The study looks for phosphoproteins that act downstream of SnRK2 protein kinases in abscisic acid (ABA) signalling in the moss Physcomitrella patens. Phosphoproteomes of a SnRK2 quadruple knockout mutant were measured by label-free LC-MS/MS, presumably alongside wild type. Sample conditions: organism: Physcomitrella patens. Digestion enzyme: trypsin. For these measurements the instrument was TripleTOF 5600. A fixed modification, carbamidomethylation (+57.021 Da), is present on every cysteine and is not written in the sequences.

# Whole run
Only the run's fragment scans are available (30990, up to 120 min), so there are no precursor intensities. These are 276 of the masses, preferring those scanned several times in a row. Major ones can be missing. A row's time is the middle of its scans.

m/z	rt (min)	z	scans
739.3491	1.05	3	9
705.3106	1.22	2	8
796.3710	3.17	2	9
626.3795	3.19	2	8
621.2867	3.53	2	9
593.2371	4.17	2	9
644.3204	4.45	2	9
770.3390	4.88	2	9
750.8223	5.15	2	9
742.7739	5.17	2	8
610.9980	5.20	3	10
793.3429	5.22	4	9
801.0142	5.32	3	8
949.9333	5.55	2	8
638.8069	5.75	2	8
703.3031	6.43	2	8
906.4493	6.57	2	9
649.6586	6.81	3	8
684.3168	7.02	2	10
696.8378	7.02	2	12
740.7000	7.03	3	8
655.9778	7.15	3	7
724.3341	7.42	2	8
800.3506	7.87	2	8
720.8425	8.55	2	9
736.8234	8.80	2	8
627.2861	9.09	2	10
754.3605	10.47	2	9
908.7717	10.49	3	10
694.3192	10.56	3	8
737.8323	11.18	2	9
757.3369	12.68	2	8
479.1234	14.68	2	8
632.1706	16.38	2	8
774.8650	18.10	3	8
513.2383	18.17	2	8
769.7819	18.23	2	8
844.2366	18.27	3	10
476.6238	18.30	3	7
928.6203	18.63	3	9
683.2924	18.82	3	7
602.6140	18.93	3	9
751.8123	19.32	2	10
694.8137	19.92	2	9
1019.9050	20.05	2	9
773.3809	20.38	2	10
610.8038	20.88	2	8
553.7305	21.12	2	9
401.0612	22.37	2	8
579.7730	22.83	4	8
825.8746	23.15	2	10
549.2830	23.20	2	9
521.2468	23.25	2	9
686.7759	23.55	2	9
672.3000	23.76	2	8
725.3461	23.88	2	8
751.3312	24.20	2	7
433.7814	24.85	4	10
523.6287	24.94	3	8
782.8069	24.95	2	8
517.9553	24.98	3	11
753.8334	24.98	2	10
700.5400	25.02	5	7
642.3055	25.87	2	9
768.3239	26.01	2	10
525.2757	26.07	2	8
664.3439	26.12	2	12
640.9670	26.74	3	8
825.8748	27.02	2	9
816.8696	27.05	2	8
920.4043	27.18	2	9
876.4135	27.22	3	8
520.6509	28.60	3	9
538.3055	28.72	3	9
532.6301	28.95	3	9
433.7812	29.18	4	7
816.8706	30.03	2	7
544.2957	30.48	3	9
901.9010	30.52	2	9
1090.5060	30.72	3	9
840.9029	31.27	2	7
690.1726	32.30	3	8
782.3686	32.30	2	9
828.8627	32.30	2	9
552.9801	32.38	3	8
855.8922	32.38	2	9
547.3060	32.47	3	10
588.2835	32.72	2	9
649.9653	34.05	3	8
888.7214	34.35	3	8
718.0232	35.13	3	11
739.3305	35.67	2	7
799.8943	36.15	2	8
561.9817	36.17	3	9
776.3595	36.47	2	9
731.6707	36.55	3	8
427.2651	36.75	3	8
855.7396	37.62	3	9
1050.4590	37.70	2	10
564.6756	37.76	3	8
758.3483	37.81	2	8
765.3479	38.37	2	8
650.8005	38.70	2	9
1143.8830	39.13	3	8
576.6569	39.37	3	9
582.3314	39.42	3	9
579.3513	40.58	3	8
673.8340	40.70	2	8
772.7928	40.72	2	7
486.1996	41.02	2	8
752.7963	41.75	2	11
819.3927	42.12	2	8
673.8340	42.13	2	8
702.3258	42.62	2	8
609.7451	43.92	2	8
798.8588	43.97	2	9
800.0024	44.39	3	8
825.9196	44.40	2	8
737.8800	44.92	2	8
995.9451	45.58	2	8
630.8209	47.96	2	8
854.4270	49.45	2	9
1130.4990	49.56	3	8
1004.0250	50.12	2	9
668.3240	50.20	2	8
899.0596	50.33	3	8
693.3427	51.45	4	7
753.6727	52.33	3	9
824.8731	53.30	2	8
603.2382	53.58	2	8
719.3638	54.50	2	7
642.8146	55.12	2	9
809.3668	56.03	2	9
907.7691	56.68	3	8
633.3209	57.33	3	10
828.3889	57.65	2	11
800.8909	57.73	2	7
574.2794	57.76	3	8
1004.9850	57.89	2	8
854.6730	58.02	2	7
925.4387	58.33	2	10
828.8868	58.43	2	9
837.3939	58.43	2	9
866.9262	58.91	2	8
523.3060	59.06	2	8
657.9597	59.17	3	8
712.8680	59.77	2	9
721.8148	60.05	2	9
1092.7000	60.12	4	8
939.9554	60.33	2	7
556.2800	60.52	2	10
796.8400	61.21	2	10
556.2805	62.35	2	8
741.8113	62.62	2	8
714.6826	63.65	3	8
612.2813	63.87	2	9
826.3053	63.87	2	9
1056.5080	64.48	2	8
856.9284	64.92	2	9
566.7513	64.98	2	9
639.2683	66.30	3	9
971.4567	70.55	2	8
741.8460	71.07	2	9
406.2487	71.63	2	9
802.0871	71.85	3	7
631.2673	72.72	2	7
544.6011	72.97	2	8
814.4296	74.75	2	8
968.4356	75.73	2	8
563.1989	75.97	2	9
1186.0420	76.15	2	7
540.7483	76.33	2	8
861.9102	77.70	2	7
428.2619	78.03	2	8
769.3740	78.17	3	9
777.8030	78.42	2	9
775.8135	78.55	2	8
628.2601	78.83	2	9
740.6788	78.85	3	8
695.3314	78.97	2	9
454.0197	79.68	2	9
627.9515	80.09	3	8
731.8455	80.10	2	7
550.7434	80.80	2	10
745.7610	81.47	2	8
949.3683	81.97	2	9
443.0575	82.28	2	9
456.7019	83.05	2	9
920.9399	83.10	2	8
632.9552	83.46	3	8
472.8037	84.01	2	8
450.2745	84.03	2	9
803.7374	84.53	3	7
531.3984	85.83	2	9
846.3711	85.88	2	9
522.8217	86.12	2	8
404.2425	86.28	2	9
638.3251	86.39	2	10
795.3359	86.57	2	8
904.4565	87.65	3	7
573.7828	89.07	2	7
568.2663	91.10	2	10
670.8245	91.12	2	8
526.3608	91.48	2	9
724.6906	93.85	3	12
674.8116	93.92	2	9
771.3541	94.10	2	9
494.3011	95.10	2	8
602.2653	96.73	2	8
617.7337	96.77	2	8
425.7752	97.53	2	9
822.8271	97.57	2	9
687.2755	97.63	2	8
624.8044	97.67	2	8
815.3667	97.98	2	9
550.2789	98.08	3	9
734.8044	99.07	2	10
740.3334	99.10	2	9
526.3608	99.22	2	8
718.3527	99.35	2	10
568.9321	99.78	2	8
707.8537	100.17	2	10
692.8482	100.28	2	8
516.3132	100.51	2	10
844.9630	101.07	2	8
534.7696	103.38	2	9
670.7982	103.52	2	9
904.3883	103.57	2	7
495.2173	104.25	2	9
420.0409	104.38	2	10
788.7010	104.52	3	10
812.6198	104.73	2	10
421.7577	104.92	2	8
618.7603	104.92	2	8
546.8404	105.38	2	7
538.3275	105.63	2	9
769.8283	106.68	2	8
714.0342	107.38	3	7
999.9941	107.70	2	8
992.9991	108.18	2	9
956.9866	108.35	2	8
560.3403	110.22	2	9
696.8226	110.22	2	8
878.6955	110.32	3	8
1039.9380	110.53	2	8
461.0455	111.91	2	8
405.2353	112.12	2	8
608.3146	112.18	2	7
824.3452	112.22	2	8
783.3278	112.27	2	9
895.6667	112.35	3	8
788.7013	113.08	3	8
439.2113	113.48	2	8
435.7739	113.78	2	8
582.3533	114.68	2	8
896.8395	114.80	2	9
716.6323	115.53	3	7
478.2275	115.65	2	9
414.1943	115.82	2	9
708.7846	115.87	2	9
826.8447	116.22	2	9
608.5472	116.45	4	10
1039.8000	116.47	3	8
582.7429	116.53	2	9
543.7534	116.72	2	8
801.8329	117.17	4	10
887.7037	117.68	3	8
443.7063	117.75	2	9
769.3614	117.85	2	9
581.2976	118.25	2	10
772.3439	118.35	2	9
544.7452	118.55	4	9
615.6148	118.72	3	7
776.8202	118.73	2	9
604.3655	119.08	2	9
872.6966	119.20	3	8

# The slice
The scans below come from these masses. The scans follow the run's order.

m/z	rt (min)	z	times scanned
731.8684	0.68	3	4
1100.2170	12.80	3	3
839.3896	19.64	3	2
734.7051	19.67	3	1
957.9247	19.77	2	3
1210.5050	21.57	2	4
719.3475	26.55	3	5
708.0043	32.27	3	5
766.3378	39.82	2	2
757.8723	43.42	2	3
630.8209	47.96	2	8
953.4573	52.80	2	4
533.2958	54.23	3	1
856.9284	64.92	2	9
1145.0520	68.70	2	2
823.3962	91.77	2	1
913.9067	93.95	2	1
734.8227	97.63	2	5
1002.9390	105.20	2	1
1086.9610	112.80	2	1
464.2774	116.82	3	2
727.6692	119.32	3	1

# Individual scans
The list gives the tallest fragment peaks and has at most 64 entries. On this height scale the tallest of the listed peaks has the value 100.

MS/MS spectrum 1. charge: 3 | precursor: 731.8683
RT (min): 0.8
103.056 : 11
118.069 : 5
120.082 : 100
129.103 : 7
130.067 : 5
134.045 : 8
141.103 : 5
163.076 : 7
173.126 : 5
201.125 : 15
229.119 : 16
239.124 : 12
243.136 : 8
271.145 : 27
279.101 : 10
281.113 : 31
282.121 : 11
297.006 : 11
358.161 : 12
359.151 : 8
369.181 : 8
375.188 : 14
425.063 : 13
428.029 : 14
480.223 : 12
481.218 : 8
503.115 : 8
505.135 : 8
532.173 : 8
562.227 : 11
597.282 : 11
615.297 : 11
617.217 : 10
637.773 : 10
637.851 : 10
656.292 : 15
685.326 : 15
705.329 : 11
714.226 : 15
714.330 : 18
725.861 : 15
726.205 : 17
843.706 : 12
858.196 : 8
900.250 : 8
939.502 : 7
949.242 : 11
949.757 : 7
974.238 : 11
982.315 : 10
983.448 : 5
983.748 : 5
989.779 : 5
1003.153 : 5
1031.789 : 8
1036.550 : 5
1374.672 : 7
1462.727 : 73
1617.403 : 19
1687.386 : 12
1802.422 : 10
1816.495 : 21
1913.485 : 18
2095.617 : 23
Ion assignments: none
Rank 1: unknown

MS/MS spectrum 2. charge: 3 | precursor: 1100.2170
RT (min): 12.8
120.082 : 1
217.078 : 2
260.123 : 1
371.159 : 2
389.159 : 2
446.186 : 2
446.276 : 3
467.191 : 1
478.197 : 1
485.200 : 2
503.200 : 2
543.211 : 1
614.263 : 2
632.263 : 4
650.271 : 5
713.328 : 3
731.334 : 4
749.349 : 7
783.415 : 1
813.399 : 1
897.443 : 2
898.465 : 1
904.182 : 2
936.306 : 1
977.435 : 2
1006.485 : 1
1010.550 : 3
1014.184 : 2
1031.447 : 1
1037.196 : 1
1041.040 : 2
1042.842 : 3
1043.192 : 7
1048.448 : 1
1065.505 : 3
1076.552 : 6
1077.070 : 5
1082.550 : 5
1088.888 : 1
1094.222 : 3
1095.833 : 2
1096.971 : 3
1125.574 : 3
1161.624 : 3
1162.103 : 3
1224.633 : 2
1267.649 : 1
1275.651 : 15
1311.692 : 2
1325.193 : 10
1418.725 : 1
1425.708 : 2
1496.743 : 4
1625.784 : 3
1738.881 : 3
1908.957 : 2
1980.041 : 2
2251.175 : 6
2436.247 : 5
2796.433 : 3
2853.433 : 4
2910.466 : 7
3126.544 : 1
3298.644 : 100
Ion assignments: 120.082 imm(F), 260.123 b(3), 371.159 b(4)-H2O, 389.159 b(4), 446.186 b(5), 485.200 b(6)-H2O, 503.200 b(6), 632.263 b(7)-H2O, 650.271 b(7), 731.334 b(8)-H2O, 749.349 b(8), 783.415 y(6), 813.399 y(14)++, 897.443 y(7), 977.435 b(10), 1010.550 y(8), 1031.447 b(11)-NH3, 1041.040 y(19)++, 1076.552 y(20)++, 1094.222 prec-H2O+++, 1125.574 y(9), 1161.624 y(22)++, 1224.633 y(10), 1275.651 y(24)++, 1311.692 y(11), 1325.193 y(25)++, 1418.725 y(27)-NH3++, 1425.708 y(12), 1496.743 y(13), 1625.784 y(14), 1738.881 y(15), 1908.957 y(17), 1980.041 y(18), 2251.175 y(21), 2436.247 y(23), 2796.433 y(26), 2853.433 y(27), 2910.466 y(28), 3126.544 y(30), 3298.644 prec
Rank 1: TASEGGFVNNAVATAAVLEANSVDINGRPYYK
Estimated confidence: 99%

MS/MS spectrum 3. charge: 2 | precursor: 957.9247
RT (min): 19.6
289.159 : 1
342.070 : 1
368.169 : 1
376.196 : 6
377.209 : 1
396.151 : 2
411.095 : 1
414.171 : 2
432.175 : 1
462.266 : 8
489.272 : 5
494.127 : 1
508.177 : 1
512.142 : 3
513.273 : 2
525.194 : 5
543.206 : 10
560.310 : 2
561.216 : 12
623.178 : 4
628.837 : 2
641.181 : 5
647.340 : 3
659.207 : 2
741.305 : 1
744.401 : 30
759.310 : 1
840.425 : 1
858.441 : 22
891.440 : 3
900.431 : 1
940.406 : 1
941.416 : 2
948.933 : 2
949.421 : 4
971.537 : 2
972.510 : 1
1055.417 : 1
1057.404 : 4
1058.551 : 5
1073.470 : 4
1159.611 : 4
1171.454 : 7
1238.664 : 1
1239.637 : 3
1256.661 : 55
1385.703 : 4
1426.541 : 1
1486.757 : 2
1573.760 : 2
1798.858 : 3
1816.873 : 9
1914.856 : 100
Ion assignments: 289.159 y(2), 342.070 b(3), 376.196 y(3), 411.095 b(4)-H2O, 432.175 b(5)-H3PO4, 489.272 y(4), 512.142 b(5)-H2O, 560.310 y(5), 561.216 b(6)-H3PO4, 628.837 y(12)++, 641.181 b(6)-H2O, 647.340 y(6), 744.401 y(7), 759.310 b(8)-H3PO4, 840.425 y(8)-H2O, 858.441 y(8), 948.933 prec-H2O++, 949.421 prec-NH3++, 971.537 y(9), 1057.404 b(10), 1058.551 y(10), 1073.470 b(11)-H3PO4, 1159.611 y(11), 1171.454 b(11), 1238.664 y(12)-H2O, 1239.637 y(12)-NH3, 1256.661 y(12), 1385.703 y(13), 1486.757 y(14), 1573.760 y(15), 1914.856 prec
Rank 1: S(+79.97)SSSTEPTSLNPSALSNR
Estimated confidence: 45%
Other contenders: SS(+79.97)SSTEPTSLNPSALSNR, 40%; SSS(+79.97)STEPTSLNPSALSNR, 15%
Too few site-determining ions to place the modification firmly.

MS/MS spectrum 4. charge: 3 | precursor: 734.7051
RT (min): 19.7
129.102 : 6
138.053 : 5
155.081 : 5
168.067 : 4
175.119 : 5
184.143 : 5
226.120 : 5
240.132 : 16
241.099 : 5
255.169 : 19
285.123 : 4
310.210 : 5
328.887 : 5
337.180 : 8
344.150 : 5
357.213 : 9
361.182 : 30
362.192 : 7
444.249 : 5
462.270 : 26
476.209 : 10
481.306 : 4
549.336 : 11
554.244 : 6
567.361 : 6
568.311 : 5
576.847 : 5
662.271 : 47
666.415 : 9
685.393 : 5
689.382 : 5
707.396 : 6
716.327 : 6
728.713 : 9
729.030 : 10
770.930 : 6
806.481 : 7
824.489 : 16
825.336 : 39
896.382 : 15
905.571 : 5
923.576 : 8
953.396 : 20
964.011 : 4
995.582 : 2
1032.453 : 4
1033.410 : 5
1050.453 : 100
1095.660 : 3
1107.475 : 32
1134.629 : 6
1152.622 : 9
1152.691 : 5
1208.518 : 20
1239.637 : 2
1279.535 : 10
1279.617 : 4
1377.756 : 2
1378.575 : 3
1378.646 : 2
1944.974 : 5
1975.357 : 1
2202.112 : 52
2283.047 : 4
Ion assignments: 155.081 int. GP, 175.119 y(1), 226.120 int. PGA, 240.132 b(2)-H2O, 344.150 y(3)-NH3, 357.213 int. GTVV, 361.182 y(3), 476.209 y(4), 549.336 b(5)-H2O, 554.244 y(11)++, 567.361 b(5), 568.311 b(12)-NH3++, 662.271 y(6), 689.382 b(15)++, 707.396 b(7)-H2O, 728.713 prec-H2O+++, 729.030 prec-NH3+++, 770.930 b(16)++, 806.481 b(8)-H2O, 824.489 b(8), 825.336 y(7), 896.382 y(8), 953.396 y(9), 1032.453 y(10)-H2O, 1033.410 y(10)-NH3, 1050.453 y(10), 1095.660 b(11), 1107.475 y(11), 1208.518 y(12), 1279.535 y(13), 1377.756 b(15), 1378.646 y(14), 1944.974 y(20), 2202.112 prec
Rank 1: EKPVIGTVVATGPGAYGEDGER
Estimated confidence: 99%

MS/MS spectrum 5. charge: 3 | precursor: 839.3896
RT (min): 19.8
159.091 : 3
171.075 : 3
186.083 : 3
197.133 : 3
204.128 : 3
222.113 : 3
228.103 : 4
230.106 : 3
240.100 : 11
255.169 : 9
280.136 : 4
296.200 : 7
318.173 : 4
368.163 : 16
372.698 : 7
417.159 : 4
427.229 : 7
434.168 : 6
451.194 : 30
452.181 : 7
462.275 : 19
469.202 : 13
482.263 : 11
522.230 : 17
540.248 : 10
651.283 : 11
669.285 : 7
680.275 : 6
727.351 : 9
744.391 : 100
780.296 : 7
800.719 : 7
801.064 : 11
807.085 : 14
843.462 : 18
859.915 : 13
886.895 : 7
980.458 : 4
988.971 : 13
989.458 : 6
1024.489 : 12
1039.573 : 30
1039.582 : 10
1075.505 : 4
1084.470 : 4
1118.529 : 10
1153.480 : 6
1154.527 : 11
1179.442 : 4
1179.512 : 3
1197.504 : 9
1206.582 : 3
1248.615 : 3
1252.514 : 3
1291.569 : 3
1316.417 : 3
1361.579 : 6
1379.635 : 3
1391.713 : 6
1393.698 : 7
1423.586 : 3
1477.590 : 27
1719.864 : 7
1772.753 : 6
Ion assignments: 240.100 b(2), 296.200 int. PVV, 318.173 y(3), 368.163 b(3), 372.698 y(7)++, 451.194 b(4)-H2O, 452.181 b(4)-NH3, 469.202 b(4), 522.230 b(5)-H2O, 540.248 b(5), 651.283 b(6)-H2O, 669.285 b(6), 727.351 y(7)-NH3, 744.391 y(7), 843.462 y(8), 859.915 y(16)++, 886.895 b(16)++, 980.458 y(18)-NH3++, 988.971 y(18)++, 1024.489 y(19)++, 1039.582 y(10), 1084.470 b(10), 1379.635 b(13)-H3PO4, 1477.590 b(13), 1772.753 b(16)
Rank 1: (-17.03)-QQQTAEEGKTS(+79.97)PEPVVPSIENGK
Estimated confidence: 90%
Other contenders: (-17.03)-QQQTAEEGKT(+79.97)SPEPVVPSIENGK, 10%
Too few site-determining ions to place the modification firmly.

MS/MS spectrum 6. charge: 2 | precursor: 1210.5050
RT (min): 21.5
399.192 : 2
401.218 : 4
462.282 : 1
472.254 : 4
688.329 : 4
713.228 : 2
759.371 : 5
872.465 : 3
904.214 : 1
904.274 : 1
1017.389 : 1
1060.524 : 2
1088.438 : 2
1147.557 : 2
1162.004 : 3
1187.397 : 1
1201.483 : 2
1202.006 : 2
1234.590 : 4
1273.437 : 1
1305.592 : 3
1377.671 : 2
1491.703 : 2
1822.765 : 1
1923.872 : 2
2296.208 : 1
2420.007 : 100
Ion assignments: 399.192 b(4)-H3PO4, 401.218 y(3), 472.254 y(4), 688.329 y(6), 713.228 b(6), 759.371 y(7), 1017.389 b(10)-H3PO4, 1060.524 y(10), 1088.438 b(11)-H3PO4, 1147.557 y(11), 1201.483 prec-H2O++, 1202.006 prec-NH3++, 1234.590 y(12), 1273.437 b(12), 1491.703 y(15), 1822.765 y(18), 1923.872 y(19), 2420.007 prec
Rank 1: TDS(+79.97)LTDDTDAASSSTLASEAPER
Estimated confidence: 40%
Other contenders: T(+79.97)DSLTDDTDAASSSTLASEAPER, 40%; TDSLT(+79.97)DDTDAASSSTLASEAPER, 10%
Too few site-determining ions to place the modification firmly.

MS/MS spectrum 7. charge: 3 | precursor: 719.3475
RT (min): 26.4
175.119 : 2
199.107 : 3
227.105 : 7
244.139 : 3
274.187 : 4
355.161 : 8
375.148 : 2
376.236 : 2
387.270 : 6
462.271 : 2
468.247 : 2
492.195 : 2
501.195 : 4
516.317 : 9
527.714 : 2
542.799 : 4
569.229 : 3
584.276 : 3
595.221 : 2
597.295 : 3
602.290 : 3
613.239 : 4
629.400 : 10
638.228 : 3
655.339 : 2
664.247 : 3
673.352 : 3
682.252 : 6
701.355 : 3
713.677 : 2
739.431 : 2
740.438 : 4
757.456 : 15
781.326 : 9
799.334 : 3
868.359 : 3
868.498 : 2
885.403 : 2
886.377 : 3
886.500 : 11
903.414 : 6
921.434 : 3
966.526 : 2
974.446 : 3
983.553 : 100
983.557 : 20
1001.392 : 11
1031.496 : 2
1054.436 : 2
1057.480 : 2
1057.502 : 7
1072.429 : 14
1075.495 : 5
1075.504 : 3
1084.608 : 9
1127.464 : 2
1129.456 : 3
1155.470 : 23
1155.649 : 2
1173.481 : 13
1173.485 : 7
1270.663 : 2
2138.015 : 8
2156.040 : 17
Ion assignments: 175.119 y(1), 199.107 int. TP, 244.139 b(2), 274.187 y(2), 355.161 int. PEQ, 375.148 int. SDAT, 387.270 y(3), 468.247 int. PEQI, 492.195 b(9)-H2O++, 501.195 b(9)++, 516.317 y(4), 527.714 b(10)-H2O++, 542.799 y(9)++, 595.221 b(5)-H2O, 602.290 b(6)-H3PO4, 613.239 b(5), 629.400 y(5), 682.252 b(6)-H2O, 701.355 b(7)-H3PO4, 713.677 prec-NH3+++, 739.431 y(6)-H2O, 740.438 y(6)-NH3, 757.456 y(6), 781.326 b(7)-H2O, 799.334 b(7), 868.359 b(8)-H2O, 868.498 y(7)-H2O, 886.377 b(8), 886.500 y(7), 903.414 b(9)-H3PO4, 966.526 y(8)-NH3, 974.446 b(10)-H3PO4, 983.553 y(8), 1001.392 b(9), 1054.436 b(10)-H2O, 1072.429 b(10), 1075.504 b(11)-H3PO4, 1084.608 y(9), 1155.470 b(11)-H2O, 1155.649 y(10), 1173.481 b(11), 1270.663 y(11)
Rank 1: SRS(+79.97)TTSVSDATPEQIEIVR
Estimated confidence: 75%
Other contenders: SRST(+79.97)TSVSDATPEQIEIVR, 20%; SRSTT(+79.97)SVSDATPEQIEIVR, 5%
Too few site-determining ions to place the modification firmly.

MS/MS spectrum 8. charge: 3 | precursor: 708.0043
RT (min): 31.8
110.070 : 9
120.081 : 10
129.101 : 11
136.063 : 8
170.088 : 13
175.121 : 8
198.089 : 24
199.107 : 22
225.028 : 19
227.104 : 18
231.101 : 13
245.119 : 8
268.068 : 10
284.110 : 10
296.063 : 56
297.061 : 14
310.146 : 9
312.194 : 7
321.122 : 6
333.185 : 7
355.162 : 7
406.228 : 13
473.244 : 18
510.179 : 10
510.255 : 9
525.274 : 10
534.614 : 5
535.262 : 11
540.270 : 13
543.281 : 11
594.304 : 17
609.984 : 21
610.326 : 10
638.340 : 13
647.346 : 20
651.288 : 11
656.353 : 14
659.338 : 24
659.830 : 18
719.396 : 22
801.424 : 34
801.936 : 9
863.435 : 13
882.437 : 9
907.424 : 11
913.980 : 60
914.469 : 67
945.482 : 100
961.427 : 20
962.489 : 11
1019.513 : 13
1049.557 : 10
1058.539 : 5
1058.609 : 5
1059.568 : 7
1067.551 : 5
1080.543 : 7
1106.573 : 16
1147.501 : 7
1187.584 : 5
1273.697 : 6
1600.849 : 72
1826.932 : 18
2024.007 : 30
Ion assignments: 129.101 y(1)-H2O, 198.089 b(3)-H3PO4, 199.107 int. PT, 225.028 b(2), 268.068 a(3), 296.063 b(3), 355.162 int. GAPE, 406.228 y(4), 473.244 y(9)++, 535.262 y(5), 540.270 b(11)-H3PO4++, 719.396 y(7), 913.980 y(17)++, 945.482 y(9), 1273.697 y(12), 1600.849 y(15), 1826.932 y(17)
Rank 1: S(+79.97)GAPEPTESKLPELAETASK
Estimated confidence: 90%

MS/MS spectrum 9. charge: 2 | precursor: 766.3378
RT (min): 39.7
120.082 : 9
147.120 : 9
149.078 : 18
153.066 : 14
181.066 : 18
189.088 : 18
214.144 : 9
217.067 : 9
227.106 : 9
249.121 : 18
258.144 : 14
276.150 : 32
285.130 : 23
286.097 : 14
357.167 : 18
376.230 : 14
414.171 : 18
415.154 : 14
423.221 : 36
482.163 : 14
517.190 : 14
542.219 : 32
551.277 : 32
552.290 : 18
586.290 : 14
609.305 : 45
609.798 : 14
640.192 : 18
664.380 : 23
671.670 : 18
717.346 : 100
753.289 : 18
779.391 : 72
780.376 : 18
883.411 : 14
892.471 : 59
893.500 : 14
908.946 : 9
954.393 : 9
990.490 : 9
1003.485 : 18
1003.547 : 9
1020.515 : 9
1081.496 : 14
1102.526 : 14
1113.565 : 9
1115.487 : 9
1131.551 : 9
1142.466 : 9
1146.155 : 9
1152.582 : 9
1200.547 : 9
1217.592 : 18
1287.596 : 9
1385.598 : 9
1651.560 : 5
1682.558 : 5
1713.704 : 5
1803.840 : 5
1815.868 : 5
Ion assignments: 120.082 imm(F), 189.088 a(2), 258.144 y(2)-H2O, 276.150 y(2), 286.097 b(3)-H3PO4, 423.221 y(3), 542.219 b(5)-H3PO4, 551.277 y(4), 609.305 y(10)-H3PO4++, 640.192 b(5), 717.346 prec-H3PO4++, 779.391 y(6), 883.411 b(8)-H3PO4, 892.471 y(7), 1020.515 y(8), 1131.551 y(9)-NH3, 1217.592 y(10)-H3PO4
Rank 1: SES(+79.97)QQLDLQFEK
Estimated confidence: 90%
Other contenders: S(+79.97)ESQQLDLQFEK, 5%
Too few site-determining ions to place the modification firmly.

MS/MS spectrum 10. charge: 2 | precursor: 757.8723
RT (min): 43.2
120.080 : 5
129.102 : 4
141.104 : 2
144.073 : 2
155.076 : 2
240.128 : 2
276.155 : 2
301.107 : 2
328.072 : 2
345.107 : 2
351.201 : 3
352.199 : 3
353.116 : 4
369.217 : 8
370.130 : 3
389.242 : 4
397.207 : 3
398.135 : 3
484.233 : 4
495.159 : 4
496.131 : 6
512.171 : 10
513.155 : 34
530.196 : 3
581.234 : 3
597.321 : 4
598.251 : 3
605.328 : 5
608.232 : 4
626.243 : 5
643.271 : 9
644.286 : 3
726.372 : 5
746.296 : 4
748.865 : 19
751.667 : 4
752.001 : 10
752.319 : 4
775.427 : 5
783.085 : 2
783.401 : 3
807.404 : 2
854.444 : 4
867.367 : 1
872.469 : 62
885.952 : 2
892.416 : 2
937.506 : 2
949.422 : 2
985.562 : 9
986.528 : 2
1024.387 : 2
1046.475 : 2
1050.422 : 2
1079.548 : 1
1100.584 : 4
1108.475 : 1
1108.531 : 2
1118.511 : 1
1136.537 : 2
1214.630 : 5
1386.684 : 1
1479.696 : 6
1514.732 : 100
Ion assignments: 129.102 y(1)-H2O, 276.155 y(2), 345.107 int. DND, 369.217 int. PGLT, 389.242 y(3), 398.135 b(4)-NH3, 512.171 b(5)-H2O, 513.155 b(5)-NH3, 626.243 b(6)-NH3, 643.271 b(6), 748.865 prec-H2O++, 775.427 y(7), 872.469 y(8), 892.416 b(9)-H2O, 985.562 y(9), 1100.584 y(10), 1214.630 y(11), 1386.684 y(13), 1514.732 prec
Rank 1: QGDNDLPGLTDIEK
Estimated confidence: 99%

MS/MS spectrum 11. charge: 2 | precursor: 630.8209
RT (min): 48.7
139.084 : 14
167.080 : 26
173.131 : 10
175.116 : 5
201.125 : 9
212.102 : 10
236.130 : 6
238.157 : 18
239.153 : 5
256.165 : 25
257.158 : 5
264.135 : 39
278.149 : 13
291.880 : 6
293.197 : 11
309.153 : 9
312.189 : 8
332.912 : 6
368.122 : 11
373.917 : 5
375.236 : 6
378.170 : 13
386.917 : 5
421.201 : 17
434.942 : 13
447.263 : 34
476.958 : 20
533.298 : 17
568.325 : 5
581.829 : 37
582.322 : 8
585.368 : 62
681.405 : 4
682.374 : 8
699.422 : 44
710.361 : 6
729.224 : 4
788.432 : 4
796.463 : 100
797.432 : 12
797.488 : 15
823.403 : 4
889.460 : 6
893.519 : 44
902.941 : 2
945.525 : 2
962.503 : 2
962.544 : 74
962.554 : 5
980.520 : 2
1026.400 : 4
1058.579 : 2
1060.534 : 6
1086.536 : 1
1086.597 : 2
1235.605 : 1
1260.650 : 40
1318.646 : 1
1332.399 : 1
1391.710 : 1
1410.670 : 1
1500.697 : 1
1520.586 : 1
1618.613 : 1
Ion assignments: 173.131 a(2), 175.116 y(1), 201.125 b(2), 212.102 int. PN, 257.158 y(2)-NH3, 368.122 b(3), 375.236 y(3), 447.263 y(8)++, 581.829 prec-H3PO4++, 585.368 y(5), 681.405 y(6)-H2O, 699.422 y(6), 788.432 b(8)-H3PO4, 796.463 y(7), 893.519 y(8), 962.544 y(9)-H3PO4, 1060.534 y(9), 1086.536 b(10)
Rank 1: SLS(+79.97)PPNPLTVR
Estimated confidence: 99%

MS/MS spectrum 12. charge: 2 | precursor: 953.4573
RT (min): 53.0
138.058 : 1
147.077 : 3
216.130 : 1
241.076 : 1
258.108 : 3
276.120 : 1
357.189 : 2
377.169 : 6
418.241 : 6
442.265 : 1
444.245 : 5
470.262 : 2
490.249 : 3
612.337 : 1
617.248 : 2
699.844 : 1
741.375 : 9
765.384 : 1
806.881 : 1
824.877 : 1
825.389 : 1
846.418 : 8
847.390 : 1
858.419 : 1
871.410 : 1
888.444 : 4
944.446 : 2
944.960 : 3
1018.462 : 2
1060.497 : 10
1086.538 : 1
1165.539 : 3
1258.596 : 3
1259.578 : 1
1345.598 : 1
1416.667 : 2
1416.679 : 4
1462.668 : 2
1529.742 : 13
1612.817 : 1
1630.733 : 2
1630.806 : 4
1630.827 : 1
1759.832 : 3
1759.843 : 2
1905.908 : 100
Ion assignments: 147.077 y(1), 216.130 b(2), 258.108 y(2)-H2O, 276.120 y(2), 377.169 y(3), 444.245 b(4), 470.262 int. PTSAI, 490.249 y(4), 612.337 b(6), 699.844 b(14)-H2O++, 741.375 b(7), 765.384 b(15)++, 846.418 y(8), 871.410 b(8)-NH3, 888.444 b(8), 944.446 prec-H2O++, 944.960 prec-NH3++, 1018.462 y(10), 1060.497 b(10), 1165.539 y(11), 1258.596 b(12), 1416.667 b(14), 1462.668 y(14), 1529.742 b(15), 1612.817 b(16)-H2O, 1630.806 b(16), 1759.843 b(17), 1905.908 prec
Rank 1: SKLDPAEFGDPTSAITEQ
Estimated confidence: 99%

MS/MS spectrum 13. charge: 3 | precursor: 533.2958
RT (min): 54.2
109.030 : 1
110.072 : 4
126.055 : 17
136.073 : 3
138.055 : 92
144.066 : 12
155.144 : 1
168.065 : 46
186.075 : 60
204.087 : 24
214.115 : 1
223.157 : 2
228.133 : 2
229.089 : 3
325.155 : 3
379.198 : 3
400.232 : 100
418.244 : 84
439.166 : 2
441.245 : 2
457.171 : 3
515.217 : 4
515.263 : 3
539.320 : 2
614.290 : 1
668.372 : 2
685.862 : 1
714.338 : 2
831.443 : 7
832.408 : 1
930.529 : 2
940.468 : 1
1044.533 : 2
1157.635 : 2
Ion assignments: 110.072 imm(H), 136.073 imm(Y), 228.133 b(2), 325.155 b(3)-NH3, 441.245 b(4), 539.320 y(5), 668.372 b(6), 685.862 y(12)++, 831.443 y(7), 1044.533 y(9), 1157.635 y(10)
Rank 1: LNNVLNVYEAHLAK
Estimated confidence: 90%

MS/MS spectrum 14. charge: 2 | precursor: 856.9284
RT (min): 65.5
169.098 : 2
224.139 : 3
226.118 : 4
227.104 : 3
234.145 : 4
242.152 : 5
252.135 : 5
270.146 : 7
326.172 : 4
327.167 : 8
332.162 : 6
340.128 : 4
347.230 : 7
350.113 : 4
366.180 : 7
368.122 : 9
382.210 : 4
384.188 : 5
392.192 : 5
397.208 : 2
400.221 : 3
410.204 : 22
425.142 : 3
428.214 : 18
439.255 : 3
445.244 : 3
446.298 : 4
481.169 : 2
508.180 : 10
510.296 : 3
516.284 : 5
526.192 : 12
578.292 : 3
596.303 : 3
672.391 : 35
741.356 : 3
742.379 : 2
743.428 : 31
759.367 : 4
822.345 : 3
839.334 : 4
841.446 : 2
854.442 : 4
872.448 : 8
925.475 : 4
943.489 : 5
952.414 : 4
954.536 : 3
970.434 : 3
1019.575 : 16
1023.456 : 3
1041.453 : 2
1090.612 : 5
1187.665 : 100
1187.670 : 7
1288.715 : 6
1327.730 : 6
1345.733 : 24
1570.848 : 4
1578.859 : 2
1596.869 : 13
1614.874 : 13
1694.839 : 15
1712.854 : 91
Ion assignments: 169.098 int. PA, 227.104 int. PE, 234.145 y(2), 270.146 b(3)-H3PO4, 326.172 int. PEV, 327.167 b(4)-H3PO4, 332.162 int. PAY, 340.128 a(3), 347.230 y(3), 350.113 b(3)-H2O, 368.122 b(3), 397.208 int. APEV, 425.142 b(4), 428.214 b(5)-H3PO4, 439.255 int. PEVL, 445.244 int. PAYI, 446.298 y(4), 508.180 b(5)-H2O, 510.296 y(9)++, 516.284 int. PAYIA, 526.192 b(5), 596.303 b(7)-H3PO4, 672.391 y(6), 743.428 y(7), 759.367 b(8)-H3PO4, 839.334 b(8)-H2O, 872.448 b(9)-H3PO4, 943.489 b(10)-H3PO4, 952.414 b(9)-H2O, 970.434 b(9), 1019.575 y(9), 1023.456 b(10)-H2O, 1041.453 b(10), 1090.612 y(10), 1187.665 y(11), 1288.715 y(12), 1327.730 y(13)-H2O, 1345.733 y(13), 1712.854 prec
Rank 1: S(+79.97)TVGTPAYIAPEVLSK
Estimated confidence: 85%
Other contenders: ST(+79.97)VGTPAYIAPEVLSK, 15%
Too few site-determining ions to place the modification firmly.

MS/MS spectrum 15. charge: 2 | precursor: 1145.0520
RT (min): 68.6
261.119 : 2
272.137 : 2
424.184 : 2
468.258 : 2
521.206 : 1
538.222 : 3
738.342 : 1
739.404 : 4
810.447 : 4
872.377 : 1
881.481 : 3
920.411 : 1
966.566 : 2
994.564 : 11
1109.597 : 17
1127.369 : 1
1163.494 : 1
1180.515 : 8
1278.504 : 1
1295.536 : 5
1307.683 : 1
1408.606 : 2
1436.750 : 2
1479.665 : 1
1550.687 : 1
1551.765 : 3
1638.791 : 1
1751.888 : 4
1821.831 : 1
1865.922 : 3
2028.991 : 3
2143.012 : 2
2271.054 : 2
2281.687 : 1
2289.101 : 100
Ion assignments: 261.119 y(2), 272.137 b(2), 424.184 y(3), 468.258 b(4), 521.206 y(4)-NH3, 538.222 y(4), 738.342 y(6), 739.404 b(7), 810.447 b(8), 881.481 b(9), 966.566 a(10), 994.564 b(10), 1109.597 b(11), 1163.494 y(10)-NH3, 1180.515 y(10), 1278.504 y(11)-NH3, 1295.536 y(11), 1307.683 b(13), 1408.606 y(12), 1436.750 b(14), 1479.665 y(13), 1550.687 y(14), 1551.765 b(15), 1638.791 b(16), 1751.888 b(17), 1821.831 y(17), 1865.922 b(18), 2028.991 b(19), 2143.012 b(20), 2289.101 prec
Rank 1: DRPVGTIAALDPTEDSLNYNQ
Estimated confidence: 99%

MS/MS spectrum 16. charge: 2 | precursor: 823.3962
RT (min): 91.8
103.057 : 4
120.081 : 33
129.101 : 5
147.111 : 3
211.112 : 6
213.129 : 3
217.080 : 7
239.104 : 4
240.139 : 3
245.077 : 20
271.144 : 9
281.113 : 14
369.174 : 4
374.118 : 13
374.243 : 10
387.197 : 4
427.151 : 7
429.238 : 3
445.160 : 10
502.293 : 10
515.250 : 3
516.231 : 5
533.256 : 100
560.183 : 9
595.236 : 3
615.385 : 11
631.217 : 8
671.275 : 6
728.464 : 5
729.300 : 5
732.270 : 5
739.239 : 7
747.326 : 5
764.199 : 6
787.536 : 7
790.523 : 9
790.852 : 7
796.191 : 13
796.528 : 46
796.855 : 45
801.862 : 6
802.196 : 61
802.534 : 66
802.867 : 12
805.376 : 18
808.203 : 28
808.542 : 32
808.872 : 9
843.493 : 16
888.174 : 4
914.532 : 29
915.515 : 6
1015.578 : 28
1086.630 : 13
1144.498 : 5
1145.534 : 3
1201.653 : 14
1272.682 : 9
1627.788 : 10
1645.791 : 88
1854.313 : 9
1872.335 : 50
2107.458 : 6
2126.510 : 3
Ion assignments: 129.101 y(1)-H2O, 147.111 y(1), 217.080 a(2), 245.077 b(2), 374.118 b(3), 374.243 y(3), 427.151 b(4)-H2O, 445.160 b(4), 502.293 y(4), 560.183 b(5), 615.385 y(5), 631.217 b(6), 728.464 y(6), 732.270 b(7), 843.493 y(7), 914.532 y(8), 1015.578 y(9), 1086.630 y(10), 1144.498 b(11), 1201.653 y(11), 1272.682 y(12), 1645.791 prec
Rank 1: DEEADATADLLQNLK
Estimated confidence: 99%

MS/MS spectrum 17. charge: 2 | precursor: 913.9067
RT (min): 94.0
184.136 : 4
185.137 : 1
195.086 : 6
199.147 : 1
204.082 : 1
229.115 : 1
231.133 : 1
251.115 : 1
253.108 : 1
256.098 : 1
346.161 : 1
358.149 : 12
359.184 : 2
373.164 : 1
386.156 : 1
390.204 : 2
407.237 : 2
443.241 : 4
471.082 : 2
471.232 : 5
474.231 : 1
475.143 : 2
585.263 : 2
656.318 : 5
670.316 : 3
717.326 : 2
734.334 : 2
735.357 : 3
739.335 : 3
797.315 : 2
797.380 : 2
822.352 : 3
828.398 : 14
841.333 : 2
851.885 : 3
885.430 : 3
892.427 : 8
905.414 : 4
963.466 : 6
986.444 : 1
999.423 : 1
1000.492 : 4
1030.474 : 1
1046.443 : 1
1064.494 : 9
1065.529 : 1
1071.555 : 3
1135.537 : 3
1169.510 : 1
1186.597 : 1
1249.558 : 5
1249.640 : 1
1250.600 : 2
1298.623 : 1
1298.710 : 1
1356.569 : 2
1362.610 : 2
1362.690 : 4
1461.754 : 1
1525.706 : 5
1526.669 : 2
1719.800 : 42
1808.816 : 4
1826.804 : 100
Ion assignments: none
Rank 1: none found

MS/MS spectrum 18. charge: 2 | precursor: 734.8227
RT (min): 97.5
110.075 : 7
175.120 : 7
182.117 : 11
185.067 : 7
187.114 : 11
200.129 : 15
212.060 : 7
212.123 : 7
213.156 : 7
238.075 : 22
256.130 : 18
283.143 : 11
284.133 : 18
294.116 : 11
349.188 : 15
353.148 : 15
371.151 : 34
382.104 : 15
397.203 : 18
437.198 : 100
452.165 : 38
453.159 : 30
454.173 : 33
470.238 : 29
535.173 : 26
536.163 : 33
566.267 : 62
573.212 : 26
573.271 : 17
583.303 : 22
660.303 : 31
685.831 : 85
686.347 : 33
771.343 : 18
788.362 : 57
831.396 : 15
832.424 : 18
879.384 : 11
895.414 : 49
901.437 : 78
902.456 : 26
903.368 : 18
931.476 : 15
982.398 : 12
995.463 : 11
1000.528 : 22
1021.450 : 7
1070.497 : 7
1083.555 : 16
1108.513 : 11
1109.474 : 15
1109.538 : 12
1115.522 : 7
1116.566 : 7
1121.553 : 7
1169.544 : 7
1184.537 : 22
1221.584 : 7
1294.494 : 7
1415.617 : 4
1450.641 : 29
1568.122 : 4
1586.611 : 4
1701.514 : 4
Ion assignments: 175.120 y(1), 256.130 b(3)-H3PO4, 349.188 y(3), 371.151 b(4)-H3PO4, 573.271 y(5), 583.303 b(6)-H3PO4, 660.303 y(6), 685.831 prec-H3PO4++, 771.343 y(7)-NH3, 788.362 y(7), 901.437 y(8), 1000.528 y(9), 1109.538 b(11)-H3PO4, 1115.522 y(10)
Rank 1: S(+79.97)VSDVIQSSHSSR
Estimated confidence: 75%
Other contenders: SVS(+79.97)DVIQSSHSSR, 20%
Too few site-determining ions to place the modification firmly.

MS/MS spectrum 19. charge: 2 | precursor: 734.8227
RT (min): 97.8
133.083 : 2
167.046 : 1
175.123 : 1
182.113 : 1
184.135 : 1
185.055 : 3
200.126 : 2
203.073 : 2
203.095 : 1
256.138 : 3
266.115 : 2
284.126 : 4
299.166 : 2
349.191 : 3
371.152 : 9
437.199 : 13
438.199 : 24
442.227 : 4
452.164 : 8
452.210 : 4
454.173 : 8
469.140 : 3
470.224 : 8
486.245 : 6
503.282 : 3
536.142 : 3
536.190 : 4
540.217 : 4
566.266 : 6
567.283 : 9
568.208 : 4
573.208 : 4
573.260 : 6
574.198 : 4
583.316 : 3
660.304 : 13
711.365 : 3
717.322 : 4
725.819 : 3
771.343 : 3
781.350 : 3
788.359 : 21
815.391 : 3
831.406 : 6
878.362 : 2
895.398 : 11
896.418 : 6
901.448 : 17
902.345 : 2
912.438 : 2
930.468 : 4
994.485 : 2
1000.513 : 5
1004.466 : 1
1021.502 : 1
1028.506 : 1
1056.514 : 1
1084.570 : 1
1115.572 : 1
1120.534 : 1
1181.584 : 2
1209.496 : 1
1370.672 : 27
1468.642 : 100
Ion assignments: 371.152 b(4)-H3PO4, 442.227 y(8)-H2O++, 469.140 b(4), 470.224 b(5)-H3PO4, 486.245 y(4), 568.208 b(5), 583.316 b(6)-H3PO4, 660.304 y(6), 711.365 b(7)-H3PO4, 725.819 prec-H2O++, 771.343 y(7)-NH3, 788.359 y(7), 878.362 b(8)-H2O, 901.448 y(8), 1000.513 y(9), 1468.642 prec
Rank 1: S(+79.97)VSDVIQSSHSSR
Estimated confidence: 75%
Other contenders: SVS(+79.97)DVIQSSHSSR, 10%; something else, 15%
Too few site-determining ions to place the modification firmly.

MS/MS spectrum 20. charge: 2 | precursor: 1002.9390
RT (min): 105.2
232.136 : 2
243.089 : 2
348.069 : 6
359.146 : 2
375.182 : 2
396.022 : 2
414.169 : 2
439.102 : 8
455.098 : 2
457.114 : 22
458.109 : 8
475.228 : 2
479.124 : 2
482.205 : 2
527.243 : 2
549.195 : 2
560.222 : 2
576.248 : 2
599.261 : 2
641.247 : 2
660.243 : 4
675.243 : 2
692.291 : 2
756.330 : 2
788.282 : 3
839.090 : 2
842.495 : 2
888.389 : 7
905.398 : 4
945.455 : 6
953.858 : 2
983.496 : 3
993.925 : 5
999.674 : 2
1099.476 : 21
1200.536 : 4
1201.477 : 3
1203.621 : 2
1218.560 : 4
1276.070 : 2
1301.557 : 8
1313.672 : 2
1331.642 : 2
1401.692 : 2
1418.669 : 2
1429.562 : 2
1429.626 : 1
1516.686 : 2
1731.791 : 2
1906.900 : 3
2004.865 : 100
Ion assignments: 232.136 y(2), 475.228 y(5)-H3PO4, 576.248 b(5), 660.243 y(6), 788.282 y(8), 888.389 b(9)-H2O, 993.925 prec-H2O++, 1099.476 y(11), 1200.536 y(12), 1301.557 y(13), 1331.642 y(15)-H3PO4, 1418.669 y(16)-H3PO4, 1429.626 y(15), 1516.686 y(16), 2004.865 prec
Rank 1: LCTNSGATTPTLGASSSS(+79.97)GR
Estimated confidence: 35%
Other contenders: LCTNSGATTPTLGASSS(+79.97)SGR, 25%; LCTNSGATTPTLGASS(+79.97)SSGR, 20%; LCTNSGATTPTLGAS(+79.97)SSSGR, 5%
Too few site-determining ions to place the modification firmly.

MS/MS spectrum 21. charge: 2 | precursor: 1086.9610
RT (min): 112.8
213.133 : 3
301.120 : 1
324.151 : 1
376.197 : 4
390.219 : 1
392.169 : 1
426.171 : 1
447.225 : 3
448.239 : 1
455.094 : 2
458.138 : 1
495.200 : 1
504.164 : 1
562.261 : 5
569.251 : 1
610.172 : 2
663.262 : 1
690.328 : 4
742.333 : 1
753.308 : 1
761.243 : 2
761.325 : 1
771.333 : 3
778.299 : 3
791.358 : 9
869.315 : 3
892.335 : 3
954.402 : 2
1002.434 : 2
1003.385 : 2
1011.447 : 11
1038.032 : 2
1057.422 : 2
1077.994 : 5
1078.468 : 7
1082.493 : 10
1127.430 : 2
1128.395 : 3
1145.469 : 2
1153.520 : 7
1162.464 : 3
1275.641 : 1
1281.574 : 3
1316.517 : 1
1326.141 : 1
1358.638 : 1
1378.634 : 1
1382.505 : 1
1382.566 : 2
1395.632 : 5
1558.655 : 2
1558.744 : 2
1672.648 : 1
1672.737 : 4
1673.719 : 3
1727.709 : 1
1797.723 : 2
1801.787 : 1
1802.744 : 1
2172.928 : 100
Ion assignments: 301.120 b(3), 376.197 y(3), 447.225 y(4), 562.261 y(5), 690.328 y(6), 771.333 y(14)-NH3++, 778.299 b(7), 791.358 y(7), 892.335 b(8), 1003.385 b(9)-NH3, 1011.447 y(9), 1078.468 prec-NH3++, 1082.493 y(10), 1145.469 b(11)-NH3, 1153.520 y(11), 1162.464 b(11), 1281.574 y(12), 1382.566 b(13), 1395.632 y(13), 1672.737 y(15), 1797.723 b(17), 1801.787 y(16), 2172.928 prec
Rank 1: DNAAENYNQAAGYTQDASNR
Estimated confidence: 99%

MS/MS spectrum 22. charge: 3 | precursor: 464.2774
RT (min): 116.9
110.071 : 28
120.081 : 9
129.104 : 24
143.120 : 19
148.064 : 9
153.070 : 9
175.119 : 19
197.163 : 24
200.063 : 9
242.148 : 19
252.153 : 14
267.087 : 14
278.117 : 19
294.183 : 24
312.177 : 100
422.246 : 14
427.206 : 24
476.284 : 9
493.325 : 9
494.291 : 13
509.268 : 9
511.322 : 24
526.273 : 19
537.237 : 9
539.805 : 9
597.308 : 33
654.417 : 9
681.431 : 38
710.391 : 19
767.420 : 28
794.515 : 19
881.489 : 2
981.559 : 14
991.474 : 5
Ion assignments: 110.071 imm(H), 175.119 y(1), 242.148 int. GIA, 312.177 y(2), 427.206 y(3), 494.291 b(5)-NH3, 511.322 b(5), 526.273 y(4), 539.805 y(10)++, 597.308 y(5), 681.431 b(7), 710.391 y(6), 767.420 y(7), 794.515 b(8), 981.559 y(9)
Rank 1: KLAPTIGIAVDHR
Estimated confidence: 99%

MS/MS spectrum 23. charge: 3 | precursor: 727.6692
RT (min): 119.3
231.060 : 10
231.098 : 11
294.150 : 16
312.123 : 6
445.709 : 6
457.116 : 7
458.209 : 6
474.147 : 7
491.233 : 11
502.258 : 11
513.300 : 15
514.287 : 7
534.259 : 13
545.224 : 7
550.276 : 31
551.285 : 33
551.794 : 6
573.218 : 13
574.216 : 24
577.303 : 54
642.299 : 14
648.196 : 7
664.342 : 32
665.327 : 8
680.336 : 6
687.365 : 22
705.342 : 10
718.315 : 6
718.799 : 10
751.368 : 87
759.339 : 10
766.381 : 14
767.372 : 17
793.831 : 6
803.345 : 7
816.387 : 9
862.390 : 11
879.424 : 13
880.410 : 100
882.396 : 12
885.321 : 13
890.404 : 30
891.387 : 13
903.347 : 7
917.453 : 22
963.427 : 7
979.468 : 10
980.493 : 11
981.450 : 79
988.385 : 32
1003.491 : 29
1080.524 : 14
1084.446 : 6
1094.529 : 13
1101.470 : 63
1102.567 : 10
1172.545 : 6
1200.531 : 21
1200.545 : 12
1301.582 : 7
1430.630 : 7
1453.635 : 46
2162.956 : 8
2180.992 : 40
Ion assignments: 231.098 int. TE, 294.150 y(2), 445.709 b(10)-H3PO4++, 491.233 y(9)++, 502.258 b(11)-H3PO4++, 551.794 b(12)-H3PO4++, 577.303 y(5), 642.299 b(13)-H2O++, 664.342 y(6), 687.365 y(7)-CH4SO, 751.368 y(7), 759.339 b(15)++, 862.390 y(8)-H2O, 880.410 y(8), 890.404 b(10)-H3PO4, 981.450 y(9), 988.385 b(10), 1003.491 b(11)-H3PO4, 1080.524 y(10), 1084.446 b(11)-NH3, 1101.470 b(11), 1102.567 b(12)-H3PO4, 1172.545 a(12), 1200.545 b(12), 1301.582 b(13), 1430.630 b(14), 2180.992 prec
Rank 1: NAGSTHPT(+79.97)AALVTESSPSVM(+15.99)K
Estimated confidence: 40%
Other contenders: NAGS(+79.97)THPTAALVTESSPSVM(+15.99)K, 25%; NAGST(+79.97)HPTAALVTESSPSVM(+15.99)K, 20%
Too few site-determining ions to place the modification firmly.

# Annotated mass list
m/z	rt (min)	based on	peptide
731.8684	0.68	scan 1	not assigned
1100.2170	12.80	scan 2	TASEGGFVNNAVATAAVLEANSVDINGRPYYK
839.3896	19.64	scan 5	(-17.03)-QQQTAEEGKTS(+79.97)PEPVVPSIENGK (site uncertain)
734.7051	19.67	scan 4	EKPVIGTVVATGPGAYGEDGER
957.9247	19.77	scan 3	S(+79.97)SSSTEPTSLNPSALSNR (site uncertain)
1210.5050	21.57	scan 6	TDS(+79.97)LTDDTDAASSSTLASEAPER (site uncertain)
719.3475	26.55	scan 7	SRS(+79.97)TTSVSDATPEQIEIVR (site uncertain)
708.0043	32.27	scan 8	S(+79.97)GAPEPTESKLPELAETASK
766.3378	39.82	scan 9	SES(+79.97)QQLDLQFEK (site uncertain)
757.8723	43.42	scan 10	QGDNDLPGLTDIEK
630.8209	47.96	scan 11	SLS(+79.97)PPNPLTVR
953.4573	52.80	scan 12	SKLDPAEFGDPTSAITEQ
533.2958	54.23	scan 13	LNNVLNVYEAHLAK
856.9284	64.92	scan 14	S(+79.97)TVGTPAYIAPEVLSK (site uncertain)
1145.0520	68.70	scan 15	DRPVGTIAALDPTEDSLNYNQ
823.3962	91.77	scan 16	DEEADATADLLQNLK
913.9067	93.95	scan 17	not assigned
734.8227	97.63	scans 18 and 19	S(+79.97)VSDVIQSSHSSR (site uncertain)
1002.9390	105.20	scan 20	LCTNSGATTPTLGASSSS(+79.97)GR (site uncertain)
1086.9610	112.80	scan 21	DNAAENYNQAAGYTQDASNR
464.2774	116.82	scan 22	KLAPTIGIAVDHR
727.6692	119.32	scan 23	NAGSTHPT(+79.97)AALVTESSPSVM(+15.99)K (site uncertain)